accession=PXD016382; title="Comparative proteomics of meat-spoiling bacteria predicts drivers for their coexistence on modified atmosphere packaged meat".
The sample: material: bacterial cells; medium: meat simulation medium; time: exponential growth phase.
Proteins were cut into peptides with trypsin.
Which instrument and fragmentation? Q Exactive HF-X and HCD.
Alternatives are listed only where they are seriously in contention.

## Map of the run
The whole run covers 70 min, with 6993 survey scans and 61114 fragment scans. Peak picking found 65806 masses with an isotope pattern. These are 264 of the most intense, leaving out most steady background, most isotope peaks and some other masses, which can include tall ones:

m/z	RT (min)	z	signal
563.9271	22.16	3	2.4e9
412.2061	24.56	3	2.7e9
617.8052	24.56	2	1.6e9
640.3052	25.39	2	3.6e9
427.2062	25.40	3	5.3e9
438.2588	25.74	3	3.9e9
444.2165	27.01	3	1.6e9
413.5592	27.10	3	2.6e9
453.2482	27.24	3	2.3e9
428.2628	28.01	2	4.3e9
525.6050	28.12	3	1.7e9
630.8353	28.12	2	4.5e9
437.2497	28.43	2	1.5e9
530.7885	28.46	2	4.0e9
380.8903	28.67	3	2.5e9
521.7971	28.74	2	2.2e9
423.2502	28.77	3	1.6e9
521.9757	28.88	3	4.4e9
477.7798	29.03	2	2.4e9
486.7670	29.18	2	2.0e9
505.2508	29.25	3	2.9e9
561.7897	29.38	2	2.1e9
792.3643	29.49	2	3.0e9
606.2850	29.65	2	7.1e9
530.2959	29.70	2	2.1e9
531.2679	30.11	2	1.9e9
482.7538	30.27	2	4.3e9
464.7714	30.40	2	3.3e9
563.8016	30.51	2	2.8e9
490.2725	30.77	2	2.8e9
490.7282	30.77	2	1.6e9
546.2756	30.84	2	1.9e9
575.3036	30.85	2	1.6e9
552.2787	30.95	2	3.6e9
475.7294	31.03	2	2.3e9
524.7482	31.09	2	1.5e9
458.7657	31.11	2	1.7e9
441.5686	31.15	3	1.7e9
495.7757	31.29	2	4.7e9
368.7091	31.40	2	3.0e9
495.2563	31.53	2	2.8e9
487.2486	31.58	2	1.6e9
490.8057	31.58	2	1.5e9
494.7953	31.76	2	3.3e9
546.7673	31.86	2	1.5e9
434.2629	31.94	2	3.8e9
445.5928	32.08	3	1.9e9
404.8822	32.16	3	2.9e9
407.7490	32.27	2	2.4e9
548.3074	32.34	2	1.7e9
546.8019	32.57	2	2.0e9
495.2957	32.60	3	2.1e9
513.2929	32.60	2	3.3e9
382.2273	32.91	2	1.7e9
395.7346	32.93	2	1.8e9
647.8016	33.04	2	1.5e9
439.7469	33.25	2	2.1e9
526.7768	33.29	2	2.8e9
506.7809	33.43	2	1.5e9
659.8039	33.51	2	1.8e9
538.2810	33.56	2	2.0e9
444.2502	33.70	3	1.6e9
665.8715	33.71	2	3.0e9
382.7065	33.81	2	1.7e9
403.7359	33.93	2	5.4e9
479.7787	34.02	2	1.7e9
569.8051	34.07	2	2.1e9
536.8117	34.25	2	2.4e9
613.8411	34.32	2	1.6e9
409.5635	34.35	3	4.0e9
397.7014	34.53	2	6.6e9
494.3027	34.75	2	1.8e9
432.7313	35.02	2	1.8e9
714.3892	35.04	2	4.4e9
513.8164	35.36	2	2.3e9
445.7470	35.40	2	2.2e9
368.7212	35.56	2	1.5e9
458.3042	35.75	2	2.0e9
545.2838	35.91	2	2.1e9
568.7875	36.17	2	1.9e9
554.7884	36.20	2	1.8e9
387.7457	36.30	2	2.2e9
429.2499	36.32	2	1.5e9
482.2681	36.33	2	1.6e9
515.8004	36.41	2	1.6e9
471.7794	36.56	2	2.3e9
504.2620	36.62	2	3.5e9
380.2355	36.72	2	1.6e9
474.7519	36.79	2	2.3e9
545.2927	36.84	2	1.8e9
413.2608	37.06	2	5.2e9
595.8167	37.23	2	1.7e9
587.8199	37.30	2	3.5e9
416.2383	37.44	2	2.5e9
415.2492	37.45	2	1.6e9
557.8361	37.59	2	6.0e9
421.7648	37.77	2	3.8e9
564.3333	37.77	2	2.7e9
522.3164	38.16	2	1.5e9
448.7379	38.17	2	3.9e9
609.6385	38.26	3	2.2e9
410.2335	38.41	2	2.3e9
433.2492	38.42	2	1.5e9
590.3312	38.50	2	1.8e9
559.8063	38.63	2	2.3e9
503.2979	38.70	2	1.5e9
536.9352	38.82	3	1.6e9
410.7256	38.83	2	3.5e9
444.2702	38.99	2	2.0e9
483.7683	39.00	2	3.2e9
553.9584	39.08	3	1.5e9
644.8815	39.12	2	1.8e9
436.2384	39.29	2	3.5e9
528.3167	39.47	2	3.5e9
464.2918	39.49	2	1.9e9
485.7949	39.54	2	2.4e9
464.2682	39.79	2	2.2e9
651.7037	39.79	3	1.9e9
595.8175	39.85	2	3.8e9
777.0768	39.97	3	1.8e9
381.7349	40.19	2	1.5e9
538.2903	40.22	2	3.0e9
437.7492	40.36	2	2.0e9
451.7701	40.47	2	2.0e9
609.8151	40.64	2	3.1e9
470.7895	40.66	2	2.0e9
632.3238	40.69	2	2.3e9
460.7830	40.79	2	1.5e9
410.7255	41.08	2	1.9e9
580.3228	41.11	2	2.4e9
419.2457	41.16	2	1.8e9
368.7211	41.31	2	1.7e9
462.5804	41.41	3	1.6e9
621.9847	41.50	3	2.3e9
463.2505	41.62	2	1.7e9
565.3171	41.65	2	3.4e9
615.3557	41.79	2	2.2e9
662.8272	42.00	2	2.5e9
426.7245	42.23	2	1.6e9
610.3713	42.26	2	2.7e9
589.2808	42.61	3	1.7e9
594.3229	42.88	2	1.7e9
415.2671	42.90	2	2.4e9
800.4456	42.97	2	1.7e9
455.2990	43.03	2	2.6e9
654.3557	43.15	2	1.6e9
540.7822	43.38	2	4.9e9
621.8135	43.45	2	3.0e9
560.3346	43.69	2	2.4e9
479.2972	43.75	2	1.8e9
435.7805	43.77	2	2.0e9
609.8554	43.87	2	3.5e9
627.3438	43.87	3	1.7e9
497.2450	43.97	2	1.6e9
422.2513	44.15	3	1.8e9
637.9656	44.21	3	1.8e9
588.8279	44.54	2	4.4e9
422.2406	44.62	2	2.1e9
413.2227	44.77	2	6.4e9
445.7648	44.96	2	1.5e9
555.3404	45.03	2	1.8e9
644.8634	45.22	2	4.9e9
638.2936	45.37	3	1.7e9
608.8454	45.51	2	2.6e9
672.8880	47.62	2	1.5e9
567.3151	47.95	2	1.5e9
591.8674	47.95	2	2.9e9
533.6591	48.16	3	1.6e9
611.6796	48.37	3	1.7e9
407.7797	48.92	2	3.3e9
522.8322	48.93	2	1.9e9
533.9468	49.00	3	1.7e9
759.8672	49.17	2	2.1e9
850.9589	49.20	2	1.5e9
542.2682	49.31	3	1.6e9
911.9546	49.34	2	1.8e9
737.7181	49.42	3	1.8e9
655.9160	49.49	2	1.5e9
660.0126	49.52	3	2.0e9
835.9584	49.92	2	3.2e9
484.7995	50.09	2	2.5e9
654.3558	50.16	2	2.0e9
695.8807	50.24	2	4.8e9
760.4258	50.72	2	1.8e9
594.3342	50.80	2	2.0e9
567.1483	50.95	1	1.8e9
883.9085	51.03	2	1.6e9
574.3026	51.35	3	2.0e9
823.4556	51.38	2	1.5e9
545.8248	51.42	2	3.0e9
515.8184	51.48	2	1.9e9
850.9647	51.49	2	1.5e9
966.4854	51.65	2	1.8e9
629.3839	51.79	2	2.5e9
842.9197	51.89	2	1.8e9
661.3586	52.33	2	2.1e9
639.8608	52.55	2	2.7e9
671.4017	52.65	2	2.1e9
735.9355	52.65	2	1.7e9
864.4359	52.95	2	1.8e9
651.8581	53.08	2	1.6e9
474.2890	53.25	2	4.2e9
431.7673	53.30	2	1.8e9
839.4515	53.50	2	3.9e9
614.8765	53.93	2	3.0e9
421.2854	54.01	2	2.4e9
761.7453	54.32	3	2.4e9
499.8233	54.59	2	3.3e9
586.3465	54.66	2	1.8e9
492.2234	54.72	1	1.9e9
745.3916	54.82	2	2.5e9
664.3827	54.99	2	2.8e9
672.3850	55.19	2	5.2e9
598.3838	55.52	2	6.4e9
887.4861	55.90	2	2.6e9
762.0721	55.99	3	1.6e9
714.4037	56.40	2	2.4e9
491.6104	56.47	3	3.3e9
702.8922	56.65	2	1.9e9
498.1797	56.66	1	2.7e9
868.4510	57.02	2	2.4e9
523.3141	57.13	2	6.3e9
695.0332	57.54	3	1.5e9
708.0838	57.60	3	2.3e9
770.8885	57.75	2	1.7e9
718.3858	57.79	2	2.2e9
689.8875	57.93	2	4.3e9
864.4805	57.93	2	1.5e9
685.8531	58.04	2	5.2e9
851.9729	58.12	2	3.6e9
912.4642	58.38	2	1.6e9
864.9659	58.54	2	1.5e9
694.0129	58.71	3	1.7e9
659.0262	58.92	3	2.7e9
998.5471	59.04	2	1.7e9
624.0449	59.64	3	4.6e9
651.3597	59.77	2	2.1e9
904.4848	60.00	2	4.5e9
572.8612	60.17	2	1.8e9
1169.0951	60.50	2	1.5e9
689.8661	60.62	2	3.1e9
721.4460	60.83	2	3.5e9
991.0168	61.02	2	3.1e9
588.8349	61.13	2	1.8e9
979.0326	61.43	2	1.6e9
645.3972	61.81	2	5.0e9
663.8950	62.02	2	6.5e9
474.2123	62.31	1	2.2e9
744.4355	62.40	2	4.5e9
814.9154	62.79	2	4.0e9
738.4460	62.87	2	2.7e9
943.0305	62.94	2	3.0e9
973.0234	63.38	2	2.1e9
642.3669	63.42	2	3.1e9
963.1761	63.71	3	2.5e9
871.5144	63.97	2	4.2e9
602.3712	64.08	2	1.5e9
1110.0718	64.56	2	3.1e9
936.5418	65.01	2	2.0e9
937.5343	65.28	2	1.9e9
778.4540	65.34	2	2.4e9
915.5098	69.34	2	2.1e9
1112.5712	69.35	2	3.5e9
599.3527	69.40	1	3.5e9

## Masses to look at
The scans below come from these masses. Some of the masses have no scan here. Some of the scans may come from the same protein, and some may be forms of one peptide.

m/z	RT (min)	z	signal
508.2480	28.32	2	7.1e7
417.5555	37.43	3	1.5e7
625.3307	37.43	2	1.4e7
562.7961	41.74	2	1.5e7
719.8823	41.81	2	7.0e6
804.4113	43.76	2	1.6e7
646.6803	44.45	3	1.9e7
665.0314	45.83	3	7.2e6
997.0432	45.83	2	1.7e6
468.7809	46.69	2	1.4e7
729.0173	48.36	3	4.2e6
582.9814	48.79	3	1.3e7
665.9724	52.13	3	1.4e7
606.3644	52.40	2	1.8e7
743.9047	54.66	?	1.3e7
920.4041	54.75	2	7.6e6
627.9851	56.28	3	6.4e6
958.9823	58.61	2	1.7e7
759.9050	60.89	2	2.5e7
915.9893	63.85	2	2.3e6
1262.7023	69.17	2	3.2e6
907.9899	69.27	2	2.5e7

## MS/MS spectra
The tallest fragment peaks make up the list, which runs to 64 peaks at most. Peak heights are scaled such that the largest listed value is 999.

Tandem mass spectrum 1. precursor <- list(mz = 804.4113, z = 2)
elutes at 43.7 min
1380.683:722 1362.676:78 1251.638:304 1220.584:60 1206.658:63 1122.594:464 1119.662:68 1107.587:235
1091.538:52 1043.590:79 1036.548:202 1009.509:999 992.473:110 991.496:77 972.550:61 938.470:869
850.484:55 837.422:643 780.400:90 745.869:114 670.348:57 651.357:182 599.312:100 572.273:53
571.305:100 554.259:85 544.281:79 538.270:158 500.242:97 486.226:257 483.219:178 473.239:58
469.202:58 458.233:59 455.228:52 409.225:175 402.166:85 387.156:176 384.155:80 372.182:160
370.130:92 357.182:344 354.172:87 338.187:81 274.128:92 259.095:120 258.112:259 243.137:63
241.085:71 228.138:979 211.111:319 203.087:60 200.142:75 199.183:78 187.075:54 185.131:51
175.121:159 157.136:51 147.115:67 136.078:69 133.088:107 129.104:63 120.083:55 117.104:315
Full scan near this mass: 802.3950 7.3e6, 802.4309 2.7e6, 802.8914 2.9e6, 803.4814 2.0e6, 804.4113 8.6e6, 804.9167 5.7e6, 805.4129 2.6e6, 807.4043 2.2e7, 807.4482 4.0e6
Matched peaks: y1 +R = 175.121, y2 +Y = 338.187, y3 +A = 409.225, y4 +E = 538.270, y5 +I = 651.357, y6 +E = 780.400, y7 +G = 837.422, y8 +T = 938.470, y9 +A = 1009.509, y10 +L = 1122.594, y11 +E = 1251.638, y12 +E = 1380.683, b2 +VQ = 228.138, b3 +E = 357.182, b4 +E = 486.226, b5 +L = 599.312, b6 +A = 670.348, y9-H2O = 991.496, y9-NH3 = 992.473, y12-H2O = 1362.676, y13-H2O++ = 745.869, b2-NH3 = 211.111, b4-NH3 = 469.202, a2 = 200.142, a4 = 458.233, internal LA-CO = 157.136, internal LA = 185.131, internal GE = 187.075, internal EE-H2O = 241.085, internal EL = 243.137, internal QE = 258.112, internal EE = 259.095, internal EEL-H2O = 354.172, internal EEL = 372.182, internal QEE = 387.156, internal QEEL = 500.242, Imm-Y = 136.078
Top hit: VQEELATGEIEAYR
Reliability: 99%

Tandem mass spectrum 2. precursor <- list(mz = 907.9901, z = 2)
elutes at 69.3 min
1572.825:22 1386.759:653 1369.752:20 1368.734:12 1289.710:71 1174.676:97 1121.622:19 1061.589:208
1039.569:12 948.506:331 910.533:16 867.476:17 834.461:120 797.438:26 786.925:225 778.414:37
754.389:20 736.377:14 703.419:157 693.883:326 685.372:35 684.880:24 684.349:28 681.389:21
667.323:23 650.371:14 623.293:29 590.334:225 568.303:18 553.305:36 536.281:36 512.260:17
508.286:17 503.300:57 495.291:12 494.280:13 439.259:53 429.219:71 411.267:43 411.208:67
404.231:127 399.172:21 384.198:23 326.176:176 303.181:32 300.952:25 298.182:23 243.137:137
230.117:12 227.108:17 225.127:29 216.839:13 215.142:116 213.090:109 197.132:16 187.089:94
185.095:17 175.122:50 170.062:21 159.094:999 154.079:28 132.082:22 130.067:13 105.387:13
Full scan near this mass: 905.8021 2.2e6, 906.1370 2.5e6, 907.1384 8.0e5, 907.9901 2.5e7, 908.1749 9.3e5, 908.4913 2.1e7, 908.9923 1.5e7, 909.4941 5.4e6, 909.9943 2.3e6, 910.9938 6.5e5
Matched peaks: y1 +R = 175.122, y2 +Q = 303.181, y3 +T = 404.231, y4 +V = 503.300, y5 +S = 590.334, y6 +L = 703.419, y7 +M = 834.461, y8 +N = 948.506, y9 +L = 1061.589, y10 +L = 1174.676, y11 +D = 1289.710, y12 +P = 1386.759, y12++ = 693.883, y13++ +W = 786.925, b2 +EL = 243.137, b3 +W = 429.219, b6 +PDL = 754.389, b7 +L = 867.476, y12-H2O++ = 684.880, y12-NH3++ = 685.372, y13-NH3++ = 778.414, b2-H2O = 225.127, b3-H2O = 411.208, b5-H2O = 623.293, b6-H2O = 736.377, a2 = 215.142, internal PD-CO = 185.095, internal PD = 213.090, internal TQ = 230.117, internal PDL = 326.176, internal WPD = 399.172, internal PDLL = 439.259, internal LWPD = 512.260, internal PDLLN = 553.305, internal PDLLNM = 684.349, Imm-W = 159.094
Top hit: ELWPDLLNMLSVTQR
Reliability: 99%

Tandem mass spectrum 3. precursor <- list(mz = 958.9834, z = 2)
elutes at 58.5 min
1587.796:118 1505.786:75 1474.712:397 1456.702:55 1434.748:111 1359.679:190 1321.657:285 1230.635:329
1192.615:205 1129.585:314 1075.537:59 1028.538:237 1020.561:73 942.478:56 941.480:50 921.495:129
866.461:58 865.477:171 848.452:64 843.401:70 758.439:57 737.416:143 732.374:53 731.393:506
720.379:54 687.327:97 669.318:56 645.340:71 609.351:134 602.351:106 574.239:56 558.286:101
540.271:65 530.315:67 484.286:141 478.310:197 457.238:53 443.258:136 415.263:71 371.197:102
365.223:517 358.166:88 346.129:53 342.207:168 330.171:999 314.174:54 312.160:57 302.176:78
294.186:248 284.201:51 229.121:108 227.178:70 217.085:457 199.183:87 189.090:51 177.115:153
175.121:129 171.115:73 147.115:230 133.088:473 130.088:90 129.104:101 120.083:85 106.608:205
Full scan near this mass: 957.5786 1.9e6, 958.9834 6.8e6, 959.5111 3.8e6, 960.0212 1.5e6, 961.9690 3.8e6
Matched peaks: y1 +K = 147.115, y2 +F = 294.186, y3 +A = 365.223, y4 +I = 478.310, y5 +M = 609.351, y6 +Q = 737.416, y7 +Q = 865.477, y8 +Y = 1028.538, y9 +T = 1129.585, y10 +T = 1230.635, y11 +E = 1359.679, y12 +D = 1474.712, y13 +L = 1587.796, b2 +TD = 217.085, b3 +L = 330.171, b4 +L = 443.258, b5 +D = 558.286, b6 +E = 687.327, y1-H2O = 129.104, y1-NH3 = 130.088, y6-NH3 = 720.379, y7-NH3 = 848.452, y12-H2O = 1456.702, b3-H2O = 312.160, b5-H2O = 540.271, b6-H2O = 669.318, a2 = 189.090, a3 = 302.176, a4 = 415.263, internal LL-CO = 199.183, internal LL = 227.178, internal DL = 229.121, internal DLL = 342.207, internal DET = 346.129, internal LDE = 358.166, internal DLLD = 457.238, Imm-F = 120.083
Top hit: TDLLDETTYQQMIAFK
Reliability: 99%
Probable second peptide in the scan: LGLEAIEGDVYLDQLNR, 2+, precursor 959.51. Ions: b2 = 171.115, y1 = 175.121, b3 = 284.201, b5 = 484.286, y4 = 530.315, y5 = 645.340, y7 = 921.495, y8 = 1020.561, y10 = 1192.615, y11 = 1321.657, y12 = 1434.748, y13 = 1505.786

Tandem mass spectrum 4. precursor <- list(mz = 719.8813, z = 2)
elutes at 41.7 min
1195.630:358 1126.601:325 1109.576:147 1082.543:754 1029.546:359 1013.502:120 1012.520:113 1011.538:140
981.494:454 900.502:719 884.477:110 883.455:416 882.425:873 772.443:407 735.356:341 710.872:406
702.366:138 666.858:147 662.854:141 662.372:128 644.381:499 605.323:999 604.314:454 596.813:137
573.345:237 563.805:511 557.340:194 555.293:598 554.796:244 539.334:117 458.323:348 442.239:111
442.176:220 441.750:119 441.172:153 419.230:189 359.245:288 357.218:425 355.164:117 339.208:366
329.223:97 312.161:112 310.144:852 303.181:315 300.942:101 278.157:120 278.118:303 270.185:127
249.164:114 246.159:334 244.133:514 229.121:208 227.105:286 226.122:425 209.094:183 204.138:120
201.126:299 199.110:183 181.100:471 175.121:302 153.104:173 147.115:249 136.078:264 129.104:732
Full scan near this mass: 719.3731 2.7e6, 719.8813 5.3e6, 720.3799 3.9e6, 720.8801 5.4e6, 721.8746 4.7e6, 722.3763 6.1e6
Matched peaks: y1 +K = 147.115, y2 +G = 204.138, y5 +SGA = 419.230, y7 +GQ = 604.314, y8 +M = 735.356, y9 +F = 882.425, y10 +V = 981.494, y11 +T = 1082.543, y12 +L = 1195.630, y13++ +K = 662.372, b2 +DK = 244.133, b3 +L = 357.218, b5 +TV = 557.340, y1-H2O = 129.104, b2-H2O = 226.122, b2-NH3 = 227.105, b3-H2O = 339.208, a3 = 329.223, p-H2O++ = 710.872
Top hit: DKLTVFMGQSGAGK
Reliability: 99%

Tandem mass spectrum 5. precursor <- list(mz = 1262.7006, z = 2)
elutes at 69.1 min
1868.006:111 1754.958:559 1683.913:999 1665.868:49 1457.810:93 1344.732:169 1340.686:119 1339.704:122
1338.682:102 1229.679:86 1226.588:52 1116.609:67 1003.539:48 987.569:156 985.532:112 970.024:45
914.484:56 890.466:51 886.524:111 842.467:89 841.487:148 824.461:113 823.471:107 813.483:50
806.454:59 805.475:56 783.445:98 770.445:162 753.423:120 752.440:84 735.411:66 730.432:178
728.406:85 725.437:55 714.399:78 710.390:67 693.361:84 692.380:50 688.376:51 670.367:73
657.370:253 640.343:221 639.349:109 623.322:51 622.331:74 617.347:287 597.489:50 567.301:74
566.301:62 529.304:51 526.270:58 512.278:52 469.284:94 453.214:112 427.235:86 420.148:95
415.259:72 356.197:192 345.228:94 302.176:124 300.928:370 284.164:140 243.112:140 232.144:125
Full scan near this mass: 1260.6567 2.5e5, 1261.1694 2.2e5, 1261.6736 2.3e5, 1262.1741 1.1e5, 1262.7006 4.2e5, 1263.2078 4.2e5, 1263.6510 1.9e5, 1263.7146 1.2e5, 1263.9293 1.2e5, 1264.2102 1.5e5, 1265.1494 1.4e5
Matched peaks: y2 +GR = 232.144, y3 +L = 345.228, y6 +SNA = 617.347, y7 +I = 730.432, y9 +GV = 886.524, y10 +T = 987.569, y11 +E = 1116.609, y12 +L = 1229.679, y13 +D = 1344.732, y14 +L = 1457.810, y16 +PE = 1683.913, y16++ = 842.467, y17 +A = 1754.958, y18 +I = 1868.006, b3 +STL = 302.176, b4 +L = 415.259, b5 +N = 529.304, b6 +Q = 657.370, b7 +I = 770.445, b8 +A = 841.487, y16-H2O = 1665.868, b3-H2O = 284.164, b5-NH3 = 512.278, b6-H2O = 639.349, b6-NH3 = 640.343, b7-H2O = 752.440, b7-NH3 = 753.423, b8-H2O = 823.471, b8-NH3 = 824.461, internal NQ = 243.112, internal LNQ = 356.197, internal NQIA = 427.235, internal LLNQ = 469.284
Top hit: STLLNQIAPELDLETGVISNALGR
Reliability: 99%

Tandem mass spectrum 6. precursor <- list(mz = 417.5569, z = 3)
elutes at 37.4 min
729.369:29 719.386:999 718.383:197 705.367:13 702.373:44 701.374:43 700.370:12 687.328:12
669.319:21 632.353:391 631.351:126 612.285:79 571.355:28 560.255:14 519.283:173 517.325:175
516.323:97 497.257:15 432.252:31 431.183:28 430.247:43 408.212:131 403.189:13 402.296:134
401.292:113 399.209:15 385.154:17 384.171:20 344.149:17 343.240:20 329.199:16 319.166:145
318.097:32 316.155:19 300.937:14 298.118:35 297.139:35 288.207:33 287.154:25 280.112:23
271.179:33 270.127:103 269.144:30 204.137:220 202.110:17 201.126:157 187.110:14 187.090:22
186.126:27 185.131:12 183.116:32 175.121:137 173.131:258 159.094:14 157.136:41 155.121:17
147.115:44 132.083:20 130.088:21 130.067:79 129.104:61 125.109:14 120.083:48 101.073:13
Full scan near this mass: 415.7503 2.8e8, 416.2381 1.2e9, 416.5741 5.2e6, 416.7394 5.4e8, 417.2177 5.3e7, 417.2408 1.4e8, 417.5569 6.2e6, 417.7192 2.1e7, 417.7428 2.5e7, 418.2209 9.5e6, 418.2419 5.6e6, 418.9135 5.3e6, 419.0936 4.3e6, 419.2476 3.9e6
Matched peaks: y1 +R = 175.121, y3 +GP = 329.199, y4 +T = 430.247, b5 = 560.255, Imm-F = 120.083
Top hit: TSHAYLFTGPR picked at isotope +1
Reliability: 25%
Runners-up: SVETRENFIR, probability 5%; other, probability 70%
Another sequence also explains some of the peaks.

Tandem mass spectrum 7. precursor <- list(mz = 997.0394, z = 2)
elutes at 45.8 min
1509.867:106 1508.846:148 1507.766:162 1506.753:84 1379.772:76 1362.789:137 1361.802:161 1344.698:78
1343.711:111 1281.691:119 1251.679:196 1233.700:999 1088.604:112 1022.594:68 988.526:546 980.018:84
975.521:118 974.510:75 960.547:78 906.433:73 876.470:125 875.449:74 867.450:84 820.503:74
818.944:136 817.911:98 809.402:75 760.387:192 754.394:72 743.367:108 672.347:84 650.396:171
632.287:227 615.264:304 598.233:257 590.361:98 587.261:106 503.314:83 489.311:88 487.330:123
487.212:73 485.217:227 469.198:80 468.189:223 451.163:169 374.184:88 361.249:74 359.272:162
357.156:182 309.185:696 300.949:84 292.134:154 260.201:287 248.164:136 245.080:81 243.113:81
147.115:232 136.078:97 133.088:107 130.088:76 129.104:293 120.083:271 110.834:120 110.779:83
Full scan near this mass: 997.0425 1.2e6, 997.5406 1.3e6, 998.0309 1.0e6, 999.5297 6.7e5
Matched peaks: y1 +K = 147.115, y2 +L = 260.201, y3 +V = 359.272, y4 +Q = 487.330, y5 +Y = 650.396, y7 +GI = 820.503, y9 +TT = 1022.594, y11 +PN = 1233.700, y12 +K = 1361.802, b3 +AGN = 243.113, b4 +N = 357.156, b5 +Q = 485.217, b6 +F = 632.287, b7 +K = 760.387, b13++ = 672.347, b14 +Y = 1506.753, b15++ +Q = 817.911, b16++ +V = 867.450, y1-H2O = 129.104, y1-NH3 = 130.088, b5-NH3 = 468.189, b6-NH3 = 615.264, b15-NH3++ = 809.402, p-NH3++ = 988.526, internal YQ = 292.134, Imm-F = 120.083, Imm-Y = 136.078
Top hit: AGNNQFKPNTTGIYQVLK
Reliability: 99%

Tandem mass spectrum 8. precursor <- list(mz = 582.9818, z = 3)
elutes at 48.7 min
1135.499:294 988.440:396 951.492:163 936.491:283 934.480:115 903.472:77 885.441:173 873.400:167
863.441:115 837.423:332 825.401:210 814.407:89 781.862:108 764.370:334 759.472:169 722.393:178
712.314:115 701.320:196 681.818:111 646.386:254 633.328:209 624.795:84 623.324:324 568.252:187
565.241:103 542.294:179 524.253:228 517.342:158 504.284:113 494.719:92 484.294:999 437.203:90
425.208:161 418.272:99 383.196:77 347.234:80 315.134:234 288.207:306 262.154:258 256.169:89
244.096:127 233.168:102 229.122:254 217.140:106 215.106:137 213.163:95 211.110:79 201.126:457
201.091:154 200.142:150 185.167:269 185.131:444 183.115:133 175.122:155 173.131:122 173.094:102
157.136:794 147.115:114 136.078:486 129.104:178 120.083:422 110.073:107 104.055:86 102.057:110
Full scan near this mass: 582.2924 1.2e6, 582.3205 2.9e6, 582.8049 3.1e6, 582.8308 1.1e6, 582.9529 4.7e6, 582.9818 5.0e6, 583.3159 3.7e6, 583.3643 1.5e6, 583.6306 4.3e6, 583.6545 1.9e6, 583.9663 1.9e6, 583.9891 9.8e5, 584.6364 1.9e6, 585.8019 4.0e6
Matched peaks: y1 +K = 147.115, y3 +TV = 347.234, y4 +A = 418.272, y5 +V = 517.342, y6 +E = 646.386, y7 +L = 759.472, b6 = 712.314, b7 +I = 825.401, y1-H2O = 129.104, y4-NH3++ = 201.126, Imm-E = 102.057, Imm-H = 110.073, Imm-F = 120.083, Imm-Y = 136.078
Top hit: FTNHPDIYLEVATVK
Reliability: 99%
Probable second peptide in the scan: EVVDVVFDSR, 2+, precursor 582.81. Ions: y1 = 175.122, b2 = 229.122, y2 = 262.154, y4 = 524.253, b5 = 542.294, y5 = 623.324, y6 = 722.393, y7 = 837.423, y8 = 936.491

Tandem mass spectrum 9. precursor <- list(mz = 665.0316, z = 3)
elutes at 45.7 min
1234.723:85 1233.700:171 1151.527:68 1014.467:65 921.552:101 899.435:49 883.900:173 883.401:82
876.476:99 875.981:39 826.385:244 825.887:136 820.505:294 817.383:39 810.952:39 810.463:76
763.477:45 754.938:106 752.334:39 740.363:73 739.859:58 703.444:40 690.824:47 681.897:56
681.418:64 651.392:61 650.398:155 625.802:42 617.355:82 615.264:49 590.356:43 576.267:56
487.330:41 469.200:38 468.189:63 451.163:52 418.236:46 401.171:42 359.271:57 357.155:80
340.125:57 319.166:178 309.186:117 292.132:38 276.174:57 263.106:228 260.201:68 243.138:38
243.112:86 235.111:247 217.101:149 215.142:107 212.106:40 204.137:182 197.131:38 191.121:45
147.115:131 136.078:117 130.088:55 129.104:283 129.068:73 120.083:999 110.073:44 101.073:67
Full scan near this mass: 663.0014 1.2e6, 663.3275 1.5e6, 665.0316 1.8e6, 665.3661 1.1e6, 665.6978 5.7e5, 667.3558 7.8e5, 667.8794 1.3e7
Same neutral mass as scan 7, in a different charge state and at about the same time. Recurring here: scan 7's b4, y1, y2, y3, y4, y5, y7 and y11.
Matched peaks: y1 +K = 147.115, y2 +L = 260.201, y3 +V = 359.271, y4 +Q = 487.330, y5 +Y = 650.398, y6 +I = 763.477, y7 +G = 820.505, y8 +T = 921.552, y11 +PNT = 1233.700, y11++ = 617.355, y13++ +FK = 754.938, b2 +AG = 129.068, b3 +N = 243.112, b4 +N = 357.155, y1-H2O = 129.104, y1-NH3 = 130.088, b5-NH3 = 468.189, b6-NH3 = 615.264, a2 = 101.073, internal PN = 212.106, internal FK = 276.174, internal YQ = 292.132, Imm-F = 120.083, Imm-Y = 136.078
Top hit: AGNNQFKPNTTGIYQVLK
Reliability: 99%

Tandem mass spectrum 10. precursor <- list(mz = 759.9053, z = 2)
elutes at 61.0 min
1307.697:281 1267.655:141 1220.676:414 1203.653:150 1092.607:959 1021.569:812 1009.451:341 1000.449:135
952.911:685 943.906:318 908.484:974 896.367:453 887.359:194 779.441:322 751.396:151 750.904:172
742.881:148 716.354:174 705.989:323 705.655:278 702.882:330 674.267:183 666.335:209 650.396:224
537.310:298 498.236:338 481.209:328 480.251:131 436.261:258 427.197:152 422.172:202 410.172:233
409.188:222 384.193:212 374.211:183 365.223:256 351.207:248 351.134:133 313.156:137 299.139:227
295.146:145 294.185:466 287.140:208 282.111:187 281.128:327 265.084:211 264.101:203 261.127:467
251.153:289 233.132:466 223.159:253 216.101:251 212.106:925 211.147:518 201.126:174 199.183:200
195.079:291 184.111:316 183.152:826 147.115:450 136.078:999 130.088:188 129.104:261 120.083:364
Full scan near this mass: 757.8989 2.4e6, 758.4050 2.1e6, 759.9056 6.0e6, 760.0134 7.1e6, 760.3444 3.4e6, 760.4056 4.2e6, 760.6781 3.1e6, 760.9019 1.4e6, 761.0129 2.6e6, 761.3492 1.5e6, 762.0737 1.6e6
Matched peaks: y1 +K = 147.115, y2 +F = 294.185, y3 +A = 365.223, y4 +A = 436.261, y5 +T = 537.310, y6 +L = 650.396, y7 +E = 779.441, y8 +E = 908.484, y9 +I = 1021.569, y10 +A = 1092.607, y11 +Q = 1220.676, y12 +S = 1307.697, y13++ +P = 702.882, b2 +NP = 212.106, b3 +S = 299.139, b4 +Q = 427.197, b5 +A = 498.236, y1-H2O = 129.104, y1-NH3 = 130.088, b2-NH3 = 195.079, b3-H2O = 281.128, b3-NH3 = 282.111, b4-H2O = 409.188, b4-NH3 = 410.172, b5-NH3 = 481.209, a2 = 184.111, p-H2O++ = 750.904, p-NH3++ = 751.396, internal SQ = 216.101, internal SQA = 287.140, internal PSQ-H2O = 295.146, internal PSQ = 313.156, internal PSQA = 384.193, Imm-F = 120.083
Top hit: NPSQAIEELTAAFK
Reliability: 99%

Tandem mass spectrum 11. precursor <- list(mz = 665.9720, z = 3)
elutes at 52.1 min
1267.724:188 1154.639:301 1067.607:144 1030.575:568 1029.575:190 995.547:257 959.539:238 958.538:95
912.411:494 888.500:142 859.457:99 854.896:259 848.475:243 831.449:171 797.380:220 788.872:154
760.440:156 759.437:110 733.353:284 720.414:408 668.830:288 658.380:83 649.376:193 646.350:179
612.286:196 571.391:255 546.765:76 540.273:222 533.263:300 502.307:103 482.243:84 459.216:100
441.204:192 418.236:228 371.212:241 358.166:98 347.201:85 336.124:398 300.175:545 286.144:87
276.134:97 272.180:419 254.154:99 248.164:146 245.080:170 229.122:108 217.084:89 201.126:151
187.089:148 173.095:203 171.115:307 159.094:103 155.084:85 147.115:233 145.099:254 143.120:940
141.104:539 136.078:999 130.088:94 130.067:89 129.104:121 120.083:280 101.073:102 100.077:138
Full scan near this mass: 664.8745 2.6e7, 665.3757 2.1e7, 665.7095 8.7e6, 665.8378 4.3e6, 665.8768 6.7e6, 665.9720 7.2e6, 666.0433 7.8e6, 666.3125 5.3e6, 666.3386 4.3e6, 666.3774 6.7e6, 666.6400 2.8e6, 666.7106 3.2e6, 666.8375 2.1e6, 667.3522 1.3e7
Matched peaks: y8++ = 482.243, y9++ +E = 546.765, y10++ +M = 612.286, y11++ +L = 668.830, y12++ +E = 733.353, y13++ +Q = 797.380, y14++ +D = 854.896, y15++ +D = 912.411, b2 +AT = 173.095, y13-NH3++ = 788.872, b2-H2O = 155.084, a2 = 145.099, Imm-Q = 101.073
Top hit: ATDDQELMEAVSEDMRR
Reliability: 99%

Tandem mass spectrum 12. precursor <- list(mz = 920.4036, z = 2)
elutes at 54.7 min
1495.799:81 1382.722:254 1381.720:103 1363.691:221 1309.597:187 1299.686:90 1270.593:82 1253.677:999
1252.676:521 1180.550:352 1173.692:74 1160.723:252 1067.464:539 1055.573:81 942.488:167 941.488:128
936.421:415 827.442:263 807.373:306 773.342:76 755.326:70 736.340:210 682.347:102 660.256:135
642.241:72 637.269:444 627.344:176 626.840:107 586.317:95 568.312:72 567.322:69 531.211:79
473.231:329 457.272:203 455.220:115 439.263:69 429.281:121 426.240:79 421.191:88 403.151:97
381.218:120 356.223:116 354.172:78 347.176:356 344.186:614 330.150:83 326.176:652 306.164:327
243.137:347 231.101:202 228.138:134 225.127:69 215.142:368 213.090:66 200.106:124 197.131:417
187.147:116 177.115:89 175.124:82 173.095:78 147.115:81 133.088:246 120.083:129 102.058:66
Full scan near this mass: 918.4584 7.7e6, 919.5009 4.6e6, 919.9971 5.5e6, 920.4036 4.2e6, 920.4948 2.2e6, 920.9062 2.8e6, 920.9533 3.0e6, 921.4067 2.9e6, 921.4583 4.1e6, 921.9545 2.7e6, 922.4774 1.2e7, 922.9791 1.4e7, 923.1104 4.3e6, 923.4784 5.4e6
Matched peaks: y1 +R = 175.124, y2 +M = 306.164, y3 +D = 421.191, y5 +SE = 637.269, y6 +V = 736.340, y7 +A = 807.373, y8 +E = 936.421, y9 +M = 1067.464, y10 +L = 1180.550, y11 +E = 1309.597, b2 +AT = 173.095, b4 +DD = 403.151, b5 +Q = 531.211, b6 +E = 660.256, b7 +L = 773.342, b6-H2O = 642.241, b7-H2O = 755.326
Top hit: ATDDQELMEAVSEDMR
Reliability: 99%

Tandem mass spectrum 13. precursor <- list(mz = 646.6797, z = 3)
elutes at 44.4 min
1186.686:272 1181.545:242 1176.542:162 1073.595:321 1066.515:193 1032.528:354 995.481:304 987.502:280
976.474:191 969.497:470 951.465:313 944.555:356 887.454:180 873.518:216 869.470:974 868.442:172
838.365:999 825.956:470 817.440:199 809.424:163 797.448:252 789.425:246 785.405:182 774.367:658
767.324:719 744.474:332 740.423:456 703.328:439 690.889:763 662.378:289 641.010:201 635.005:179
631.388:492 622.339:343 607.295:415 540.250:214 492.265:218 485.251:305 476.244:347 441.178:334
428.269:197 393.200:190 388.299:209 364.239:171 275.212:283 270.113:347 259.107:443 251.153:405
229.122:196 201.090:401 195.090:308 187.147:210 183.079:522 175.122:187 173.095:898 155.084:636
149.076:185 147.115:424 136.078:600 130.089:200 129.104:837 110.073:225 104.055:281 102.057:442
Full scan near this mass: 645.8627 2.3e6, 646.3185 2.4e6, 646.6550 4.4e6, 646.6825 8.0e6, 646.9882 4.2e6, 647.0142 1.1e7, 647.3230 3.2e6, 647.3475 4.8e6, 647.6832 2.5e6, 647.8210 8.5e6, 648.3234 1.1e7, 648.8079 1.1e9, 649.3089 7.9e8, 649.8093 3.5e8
Matched peaks: y1 +K = 147.115, y2 +K = 275.212, y3 +L = 388.299, y5 +NE = 631.388, y6 +I = 744.474, y7 +E = 873.518, y8 +A = 944.555, y9 +E = 1073.595, y10 +L = 1186.686, y11++ +H = 662.378, y12++ +G = 690.889, y13++ +V = 740.423, y14++ +N = 797.448, y15++ +G = 825.956, y16++ +S = 869.470, b2 +EA = 201.090, y1-H2O = 129.104, y1-NH3 = 130.089, y15-NH3++ = 817.440, b2-H2O = 183.079, b3-H2O = 270.113, b5-H2O = 441.178, b6-H2O = 540.250, b12-H2O = 1176.542, b17-H2O++ = 887.454, a1 = 102.057, a2 = 173.095, p-NH3+++ = 641.010, internal GH = 195.090, internal HL = 251.153, internal SGN = 259.107, Imm-H = 110.073
Top hit: EASGNVGHLEAEINELKK
Reliability: 99%

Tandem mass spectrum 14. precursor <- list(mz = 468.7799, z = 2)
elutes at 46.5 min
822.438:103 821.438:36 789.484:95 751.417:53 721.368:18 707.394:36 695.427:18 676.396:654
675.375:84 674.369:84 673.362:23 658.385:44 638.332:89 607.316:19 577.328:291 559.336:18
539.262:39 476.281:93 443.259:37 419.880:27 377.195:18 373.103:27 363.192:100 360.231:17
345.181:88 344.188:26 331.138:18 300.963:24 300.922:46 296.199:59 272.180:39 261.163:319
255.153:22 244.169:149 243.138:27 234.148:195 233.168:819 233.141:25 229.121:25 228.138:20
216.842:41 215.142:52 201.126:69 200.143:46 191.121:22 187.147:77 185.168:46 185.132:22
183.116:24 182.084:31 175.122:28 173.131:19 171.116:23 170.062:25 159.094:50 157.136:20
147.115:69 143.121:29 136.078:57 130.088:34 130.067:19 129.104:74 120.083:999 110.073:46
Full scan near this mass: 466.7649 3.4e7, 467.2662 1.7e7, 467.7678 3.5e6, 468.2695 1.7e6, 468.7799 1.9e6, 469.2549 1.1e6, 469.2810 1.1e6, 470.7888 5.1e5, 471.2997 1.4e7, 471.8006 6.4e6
Matched peaks: y1 +K = 147.115, y2 +S = 234.148, y3 +E = 363.192, y4 +L = 476.281, y5 +T = 577.328, y6 +V = 676.396, y7 +L = 789.484, b2 +FL = 261.163, b3 +V = 360.231, y1-H2O = 129.104, y1-NH3 = 130.088, y3-H2O = 345.181, y6-H2O = 658.385, a2 = 233.168, internal VT-CO = 173.131, internal VT-H2O = 183.116, internal TL-CO = 187.147, internal VT = 201.126, internal TL = 215.142, internal LE = 243.138, internal TLE = 344.188, internal VTLE = 443.259, Imm-F = 120.083
Top hit: FLVTLESK
Reliability: 99%

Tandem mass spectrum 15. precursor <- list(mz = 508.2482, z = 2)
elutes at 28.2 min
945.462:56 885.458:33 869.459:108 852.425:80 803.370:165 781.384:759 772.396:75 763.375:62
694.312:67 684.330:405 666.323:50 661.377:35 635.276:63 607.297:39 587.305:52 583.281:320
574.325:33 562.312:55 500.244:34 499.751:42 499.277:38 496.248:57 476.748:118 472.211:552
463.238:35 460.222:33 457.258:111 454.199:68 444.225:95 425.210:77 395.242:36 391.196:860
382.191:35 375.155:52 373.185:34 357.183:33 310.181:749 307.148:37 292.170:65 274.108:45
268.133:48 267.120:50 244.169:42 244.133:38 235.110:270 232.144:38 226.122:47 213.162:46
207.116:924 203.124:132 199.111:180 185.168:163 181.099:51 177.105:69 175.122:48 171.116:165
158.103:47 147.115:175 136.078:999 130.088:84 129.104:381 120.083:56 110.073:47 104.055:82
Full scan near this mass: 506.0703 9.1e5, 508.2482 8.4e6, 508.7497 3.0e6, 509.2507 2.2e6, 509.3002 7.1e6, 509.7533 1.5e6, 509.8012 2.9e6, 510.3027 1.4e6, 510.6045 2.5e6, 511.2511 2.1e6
Matched peaks: y1 +K = 147.115, y2 +Y = 310.181, y3 +D = 425.210, y4 +A = 496.248, y5 +S = 583.281, y6 +T = 684.330, y7 +P = 781.384, y7++ = 391.196, y8 +A = 852.425, b2 +YA = 235.110, y1-H2O = 129.104, y1-NH3 = 130.088, y2-H2O = 292.170, y6-H2O = 666.323, y7-H2O = 763.375, y7-H2O++ = 382.191, a2 = 207.116, internal PT-CO = 171.116, internal PT-H2O = 181.099, internal PT = 199.111, internal SAD = 274.108, internal APTS = 357.183, internal TSAD = 375.155, internal PTSAD = 472.211, internal PTSADY = 635.276, Imm-Y = 136.078
Top hit: YAPTSADYK
Reliability: 99%

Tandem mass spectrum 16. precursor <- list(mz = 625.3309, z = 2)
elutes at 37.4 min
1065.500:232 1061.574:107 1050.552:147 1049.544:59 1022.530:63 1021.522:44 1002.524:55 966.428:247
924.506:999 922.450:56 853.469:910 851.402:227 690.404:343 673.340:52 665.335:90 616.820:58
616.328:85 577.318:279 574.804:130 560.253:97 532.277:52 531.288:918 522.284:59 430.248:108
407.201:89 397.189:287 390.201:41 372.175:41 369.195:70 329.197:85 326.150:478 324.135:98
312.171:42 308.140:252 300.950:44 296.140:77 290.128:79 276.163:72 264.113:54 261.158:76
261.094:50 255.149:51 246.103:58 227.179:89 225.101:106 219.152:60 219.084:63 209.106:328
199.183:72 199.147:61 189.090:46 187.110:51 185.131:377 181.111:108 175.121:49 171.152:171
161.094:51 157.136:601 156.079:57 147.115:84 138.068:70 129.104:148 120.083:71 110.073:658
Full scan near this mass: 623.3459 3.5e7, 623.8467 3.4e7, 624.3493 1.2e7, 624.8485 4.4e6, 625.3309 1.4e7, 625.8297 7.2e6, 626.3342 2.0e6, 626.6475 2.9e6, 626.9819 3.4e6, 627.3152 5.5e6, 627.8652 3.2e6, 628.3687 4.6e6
Matched peaks: y1 +R = 175.121, y3 +GP = 329.197, y4 +T = 430.248, y5 +F = 577.318, y6 +L = 690.404, y7 +Y = 853.469, y8 +A = 924.506, y9 +H = 1061.574, y9++ = 531.288, y10++ +S = 574.804, b2 +TS = 189.090, b3 +H = 326.150, b4 +A = 397.189, b5 +Y = 560.253, b6 +L = 673.340, y2-NH3 = 255.149, y3-NH3 = 312.171, y9-H2O++ = 522.284, b3-H2O = 308.140, a2 = 161.094, a4 = 369.195, p-H2O++ = 616.328, p-NH3++ = 616.820, internal HA-CO = 181.111, internal HA = 209.106, internal SH = 225.101, internal SHA = 296.140, internal HAY = 372.175, Imm-H = 110.073, Imm-F = 120.083
Top hit: TSHAYLFTGPR
Reliability: 99%
Probable second peptide in the scan: AIVDGEFQENK, 2+, precursor 625.31. Ions: y1 = 147.115, b2 = 185.131, y2 = 261.158, y3 = 390.201, y5 = 665.335, y7 = 851.402, y8 = 966.428, y9 = 1065.500

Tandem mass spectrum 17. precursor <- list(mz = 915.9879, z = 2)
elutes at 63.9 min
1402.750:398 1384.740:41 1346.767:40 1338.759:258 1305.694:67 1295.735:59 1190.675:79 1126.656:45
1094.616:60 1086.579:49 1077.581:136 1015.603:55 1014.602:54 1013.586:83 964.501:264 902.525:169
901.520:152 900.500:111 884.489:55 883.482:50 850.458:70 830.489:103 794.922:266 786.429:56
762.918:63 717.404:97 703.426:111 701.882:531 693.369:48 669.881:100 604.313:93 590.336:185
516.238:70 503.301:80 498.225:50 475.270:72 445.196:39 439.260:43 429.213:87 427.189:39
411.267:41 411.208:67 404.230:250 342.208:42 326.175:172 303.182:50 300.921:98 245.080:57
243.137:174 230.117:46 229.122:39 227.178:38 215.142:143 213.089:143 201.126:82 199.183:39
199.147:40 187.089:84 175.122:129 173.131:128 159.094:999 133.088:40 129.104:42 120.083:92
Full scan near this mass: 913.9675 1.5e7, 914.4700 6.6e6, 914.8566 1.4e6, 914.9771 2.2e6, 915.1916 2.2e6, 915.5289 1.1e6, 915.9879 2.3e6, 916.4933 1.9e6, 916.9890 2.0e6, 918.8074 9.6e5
Compared with scan 2, the neutral mass is about 16.00 Da heavier. Shared peaks include that scan's b2, b3, y1, y2, y3, y4, y5 and y6. Shifted by that mass: scan 2's y7 to 850.458, y8 to 964.501, y9 to 1077.581, y10 to 1190.675, y11 to 1305.694.
Matched peaks: y1 +R = 175.122, y2 +Q = 303.182, y3 +T = 404.230, y4 +V = 503.301, y5 +S = 590.336, y6 +L = 703.426, y7 +M[+15.9949] = 850.458, y8 +N = 964.501, y9 +L = 1077.581, y10 +L = 1190.675, y11 +D = 1305.694, y12 +P = 1402.750, y12++ = 701.882, y13++ +W = 794.922, b2 +EL = 243.137, b3 +W = 429.213, y8-CH4SO = 900.500, y9-CH4SO = 1013.586, y12-CH4SO = 1338.759, y12-H2O = 1384.740, y12-CH4SO++ = 669.881, y12-NH3++ = 693.369, y13-CH4SO++ = 762.918, b3-H2O = 411.208, a2 = 215.142, internal LS-CO = 173.131, internal LL-CO = 199.183, internal LS = 201.126, internal PD = 213.089, internal LL = 227.178, internal DL = 229.122, internal TQ = 230.117, internal PDL = 326.175, internal DLL = 342.208, internal PDLL = 439.260, Imm-W = 159.094
Top hit: ELWPDLLNM[+15.9949]LSVTQR
Reliability: 99%

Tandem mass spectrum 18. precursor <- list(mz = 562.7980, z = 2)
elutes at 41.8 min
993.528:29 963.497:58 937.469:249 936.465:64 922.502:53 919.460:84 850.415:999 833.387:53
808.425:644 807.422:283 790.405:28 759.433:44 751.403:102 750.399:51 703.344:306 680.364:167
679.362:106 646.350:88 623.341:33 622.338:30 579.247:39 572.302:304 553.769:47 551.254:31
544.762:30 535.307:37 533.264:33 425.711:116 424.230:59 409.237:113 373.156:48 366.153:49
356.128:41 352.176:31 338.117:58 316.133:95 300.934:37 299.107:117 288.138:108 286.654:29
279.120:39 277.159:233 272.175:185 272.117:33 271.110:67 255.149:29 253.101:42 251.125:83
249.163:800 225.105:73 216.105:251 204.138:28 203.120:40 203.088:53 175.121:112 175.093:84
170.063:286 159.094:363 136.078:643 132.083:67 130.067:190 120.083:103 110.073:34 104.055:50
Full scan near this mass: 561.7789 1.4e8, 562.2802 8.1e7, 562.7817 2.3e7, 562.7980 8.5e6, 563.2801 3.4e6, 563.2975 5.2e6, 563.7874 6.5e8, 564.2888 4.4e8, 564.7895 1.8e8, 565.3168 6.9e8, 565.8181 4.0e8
Matched peaks: y4 = 533.264, y5 +L = 646.350, y6 +I = 759.433, y7 +Y = 922.502, b2 +MA = 203.088, b3 +Y = 366.153, a2 = 175.093, Imm-M = 104.055, Imm-Y = 136.078
Top hit: MAYILEQEK
Reliability: 90%
Probable second peptide in the scan: WEGAGSFNVR, 2+, precursor 561.78. Ions: y1 = 175.121, b2 = 316.133, b3 = 373.156, y4 = 535.307, y5 = 622.338, y6 = 679.362, y7 = 750.399, y8 = 807.422, y9 = 936.465

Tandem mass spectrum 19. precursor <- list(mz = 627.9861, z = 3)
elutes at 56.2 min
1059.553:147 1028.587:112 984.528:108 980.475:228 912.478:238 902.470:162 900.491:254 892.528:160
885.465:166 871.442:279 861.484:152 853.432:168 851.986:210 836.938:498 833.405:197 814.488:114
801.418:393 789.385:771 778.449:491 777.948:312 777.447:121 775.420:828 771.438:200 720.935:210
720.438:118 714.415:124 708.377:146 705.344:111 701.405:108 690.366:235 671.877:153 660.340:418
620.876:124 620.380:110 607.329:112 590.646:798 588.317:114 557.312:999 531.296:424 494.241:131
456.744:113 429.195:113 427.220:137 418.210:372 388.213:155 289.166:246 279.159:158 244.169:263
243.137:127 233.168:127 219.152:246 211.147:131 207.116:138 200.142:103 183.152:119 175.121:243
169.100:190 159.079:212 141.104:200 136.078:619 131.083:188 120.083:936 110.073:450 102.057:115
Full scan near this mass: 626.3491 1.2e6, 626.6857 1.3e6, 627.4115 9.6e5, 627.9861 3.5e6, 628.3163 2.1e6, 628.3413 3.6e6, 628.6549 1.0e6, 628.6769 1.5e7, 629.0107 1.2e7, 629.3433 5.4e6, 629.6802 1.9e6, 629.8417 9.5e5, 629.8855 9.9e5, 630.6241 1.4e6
Matched peaks: y1 +R = 175.121, y2 +N = 289.166, y3 +E = 418.210, y4 +I = 531.296, y5 +E = 660.340, y6 +E = 789.385, y7 +L = 902.470, b3 +YQH = 429.195, b5 +YL = 705.344, b6 +Q = 833.405, b7 +F = 980.475, Imm-E = 102.057, Imm-H = 110.073, Imm-F = 120.083, Imm-Y = 136.078
Top hit: YQHYLQFLEEIENR
Reliability: 99%

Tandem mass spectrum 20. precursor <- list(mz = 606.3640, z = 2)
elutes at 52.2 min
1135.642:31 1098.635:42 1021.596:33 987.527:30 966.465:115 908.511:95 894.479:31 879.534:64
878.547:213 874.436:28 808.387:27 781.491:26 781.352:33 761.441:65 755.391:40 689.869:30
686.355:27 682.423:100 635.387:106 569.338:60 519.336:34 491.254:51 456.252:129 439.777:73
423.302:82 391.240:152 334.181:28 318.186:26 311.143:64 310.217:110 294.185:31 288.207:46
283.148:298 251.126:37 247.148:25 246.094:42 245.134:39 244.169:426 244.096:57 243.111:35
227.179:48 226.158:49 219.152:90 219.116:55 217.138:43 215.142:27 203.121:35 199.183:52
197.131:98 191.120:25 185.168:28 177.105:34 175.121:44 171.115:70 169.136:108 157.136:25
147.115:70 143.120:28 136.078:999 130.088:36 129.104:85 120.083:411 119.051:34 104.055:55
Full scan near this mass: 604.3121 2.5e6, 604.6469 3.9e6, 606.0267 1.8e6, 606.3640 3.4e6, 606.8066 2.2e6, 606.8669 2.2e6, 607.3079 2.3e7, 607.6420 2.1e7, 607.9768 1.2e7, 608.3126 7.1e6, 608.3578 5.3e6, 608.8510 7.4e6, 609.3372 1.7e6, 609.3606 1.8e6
Matched peaks: y1 +K = 147.115, y2 +P = 244.169, y4 +PD = 456.252, y5 +L = 569.338, y6 +I = 682.423, y7 +V = 781.491, y8 +P = 878.547, y8++ = 439.777, y10 +GY = 1098.635, b2 +IG = 171.115, b3 +Y = 334.181, y1-H2O = 129.104, y1-NH3 = 130.088, y2-H2O = 226.158, a2 = 143.120, internal PV-CO = 169.136, internal PV = 197.131, internal IL-CO = 199.183, internal IL = 227.179, internal PVI = 310.217, internal PVIL = 423.302, internal PVILPD = 635.387, Imm-Y = 136.078
Top hit: IGYPVILPDPK
Reliability: 99%
Probable second peptide in the scan: YFMNENLFNQKPFK, 3+, precursor 607.31. Ions: y2 = 294.185, b2 = 311.143, y3 = 391.240, y4 = 519.336, y6 = 761.441, y7 = 908.511, y8 = 1021.596, y9 = 1135.642

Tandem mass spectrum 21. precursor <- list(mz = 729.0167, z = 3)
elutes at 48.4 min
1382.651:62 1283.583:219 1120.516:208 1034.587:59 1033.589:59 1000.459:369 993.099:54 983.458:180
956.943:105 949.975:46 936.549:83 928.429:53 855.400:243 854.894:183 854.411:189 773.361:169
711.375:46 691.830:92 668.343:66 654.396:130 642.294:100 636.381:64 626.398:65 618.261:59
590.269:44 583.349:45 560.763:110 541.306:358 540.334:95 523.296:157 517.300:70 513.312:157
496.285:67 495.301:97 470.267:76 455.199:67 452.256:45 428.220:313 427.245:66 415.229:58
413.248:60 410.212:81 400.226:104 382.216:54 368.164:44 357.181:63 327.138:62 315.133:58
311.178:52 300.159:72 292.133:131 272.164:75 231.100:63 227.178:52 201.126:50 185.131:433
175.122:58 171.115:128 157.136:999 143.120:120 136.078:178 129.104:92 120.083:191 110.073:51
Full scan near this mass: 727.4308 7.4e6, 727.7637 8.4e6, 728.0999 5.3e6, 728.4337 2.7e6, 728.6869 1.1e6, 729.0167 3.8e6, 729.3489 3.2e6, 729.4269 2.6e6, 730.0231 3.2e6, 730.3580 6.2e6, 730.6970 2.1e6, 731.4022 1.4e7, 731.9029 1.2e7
Matched peaks: y1 +R = 175.122, y5 = 668.343, y7 +GE = 854.411, y8 +E = 983.458, y9 +H = 1120.516, y9++ = 560.763, y10 +Y = 1283.583, y10++ = 642.294, y11 +V = 1382.651, y11++ = 691.830, y12++ +Y = 773.361, y13++ +Y = 854.894, y14++ +F = 928.429, y15++ +G = 956.943, y16++ +S = 1000.459, b2 +AL = 185.131, b3 +S = 272.164, b4-H2O = 311.178, a2 = 157.136, internal LS = 201.126, internal ET = 231.100, internal YQ = 292.133, internal YY = 327.138, internal GFY = 368.164, internal SGFY = 455.199, Imm-H = 110.073, Imm-F = 120.083, Imm-Y = 136.078, y13++ isotope = 855.400
Top hit: ALSGFYYVYHEGETYQTR picked at isotope +1
Reliability: 99%

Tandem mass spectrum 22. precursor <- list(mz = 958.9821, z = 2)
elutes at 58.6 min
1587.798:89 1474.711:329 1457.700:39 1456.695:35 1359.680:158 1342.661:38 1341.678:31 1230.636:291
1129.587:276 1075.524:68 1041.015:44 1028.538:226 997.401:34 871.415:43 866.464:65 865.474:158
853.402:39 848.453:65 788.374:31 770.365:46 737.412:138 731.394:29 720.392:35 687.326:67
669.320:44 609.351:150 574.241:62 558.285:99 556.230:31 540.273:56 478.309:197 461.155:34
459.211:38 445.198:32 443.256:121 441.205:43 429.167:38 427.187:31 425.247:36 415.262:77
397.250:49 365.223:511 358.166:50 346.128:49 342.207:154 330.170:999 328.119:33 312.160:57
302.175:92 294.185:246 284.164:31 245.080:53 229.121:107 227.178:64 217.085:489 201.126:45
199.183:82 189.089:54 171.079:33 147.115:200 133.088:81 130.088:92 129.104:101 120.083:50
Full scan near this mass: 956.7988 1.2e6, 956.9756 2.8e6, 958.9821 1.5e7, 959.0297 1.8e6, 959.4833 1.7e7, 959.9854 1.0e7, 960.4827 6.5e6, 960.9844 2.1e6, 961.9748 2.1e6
The same precursor as scan 3 and at about the same time. Recurring here: that scan's y6, y7, y8, y9, y10, y11, y12 and y13.
Matched peaks: y1 +K = 147.115, y2 +F = 294.185, y3 +A = 365.223, y4 +I = 478.309, y5 +M = 609.351, y6 +Q = 737.412, y7 +Q = 865.474, y8 +Y = 1028.538, y9 +T = 1129.587, y10 +T = 1230.636, y11 +E = 1359.680, y12 +D = 1474.711, y13 +L = 1587.798, b2 +TD = 217.085, b3 +L = 330.170, b4 +L = 443.256, b5 +D = 558.285, b6 +E = 687.326, b7 +T = 788.374, y1-H2O = 129.104, y1-NH3 = 130.088, y6-NH3 = 720.392, y7-NH3 = 848.453, y11-H2O = 1341.678, y11-NH3 = 1342.661, y12-H2O = 1456.695, b3-H2O = 312.160, b4-H2O = 425.247, b5-H2O = 540.273, b6-H2O = 669.320, b7-H2O = 770.365, b8-H2O = 871.415, a2 = 189.089, a3 = 302.175, a4 = 415.262, internal LL-CO = 199.183, internal DL-CO = 201.126, internal LL = 227.178, internal DL = 229.121, internal DE = 245.080, internal DET-H2O = 328.119, internal DLL = 342.207, internal DET = 346.128, internal LDE = 358.166, internal LDET = 459.211, Imm-F = 120.083, y12-H2O isotope = 1457.700
Top hit: TDLLDETTYQQMIAFK
Reliability: 99%

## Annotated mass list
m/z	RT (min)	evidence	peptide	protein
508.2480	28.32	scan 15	YAPTSADYK	dnaX
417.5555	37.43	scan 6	TSHAYLFTGPR picked at isotope +1 (only a guess)	dnaX, if the peptide is right
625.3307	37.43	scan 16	TSHAYLFTGPR	dnaX
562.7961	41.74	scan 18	MAYILEQEK	dnaX
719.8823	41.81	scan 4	DKLTVFMGQSGAGK	rsgA
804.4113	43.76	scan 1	VQEELATGEIEAYR	a variant or close relative of rsgA
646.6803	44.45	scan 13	EASGNVGHLEAEINELKK	dnaX
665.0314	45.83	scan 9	AGNNQFKPNTTGIYQVLK	dnaX
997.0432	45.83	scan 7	AGNNQFKPNTTGIYQVLK	dnaX
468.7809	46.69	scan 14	FLVTLESK	rsgA
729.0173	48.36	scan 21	ALSGFYYVYHEGETYQTR picked at isotope +1	rsgA
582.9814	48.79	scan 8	FTNHPDIYLEVATVK	dnaX
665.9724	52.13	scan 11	ATDDQELMEAVSEDMRR	dnaX
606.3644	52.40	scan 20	IGYPVILPDPK	rsgA
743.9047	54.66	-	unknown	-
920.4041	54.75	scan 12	ATDDQELMEAVSEDMR	dnaX
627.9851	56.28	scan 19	YQHYLQFLEEIENR	rsgA
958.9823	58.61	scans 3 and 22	TDLLDETTYQQMIAFK	rsgA
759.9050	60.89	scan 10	NPSQAIEELTAAFK	rsgA
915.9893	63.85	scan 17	ELWPDLLNM[+15.9949]LSVTQR	dnaX
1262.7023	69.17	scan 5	STLLNQIAPELDLETGVISNALGR	rsgA
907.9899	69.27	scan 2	ELWPDLLNMLSVTQR	dnaX

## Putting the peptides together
- Scans 1, 3, 4, 5, 10, 14, 19, 20, 21 and 22: 9 peptides of Small ribosomal subunit biogenesis GTPase RsgA (rsgA, A0A7Z8G3N9) or of its close relatives.
- Scans 2, 7, 8, 9, 11, 12, 13, 15, 16, 17 and 18: 9 peptides of DNA-directed DNA polymerase (dnaX, A0AAW8R5M6). These scans cover residues 37-47, 113-121, 187-195, 342-356, 383-400, 427-444, 456-470 and 499-515 of its 616 residues. Scan 6 may belong here too.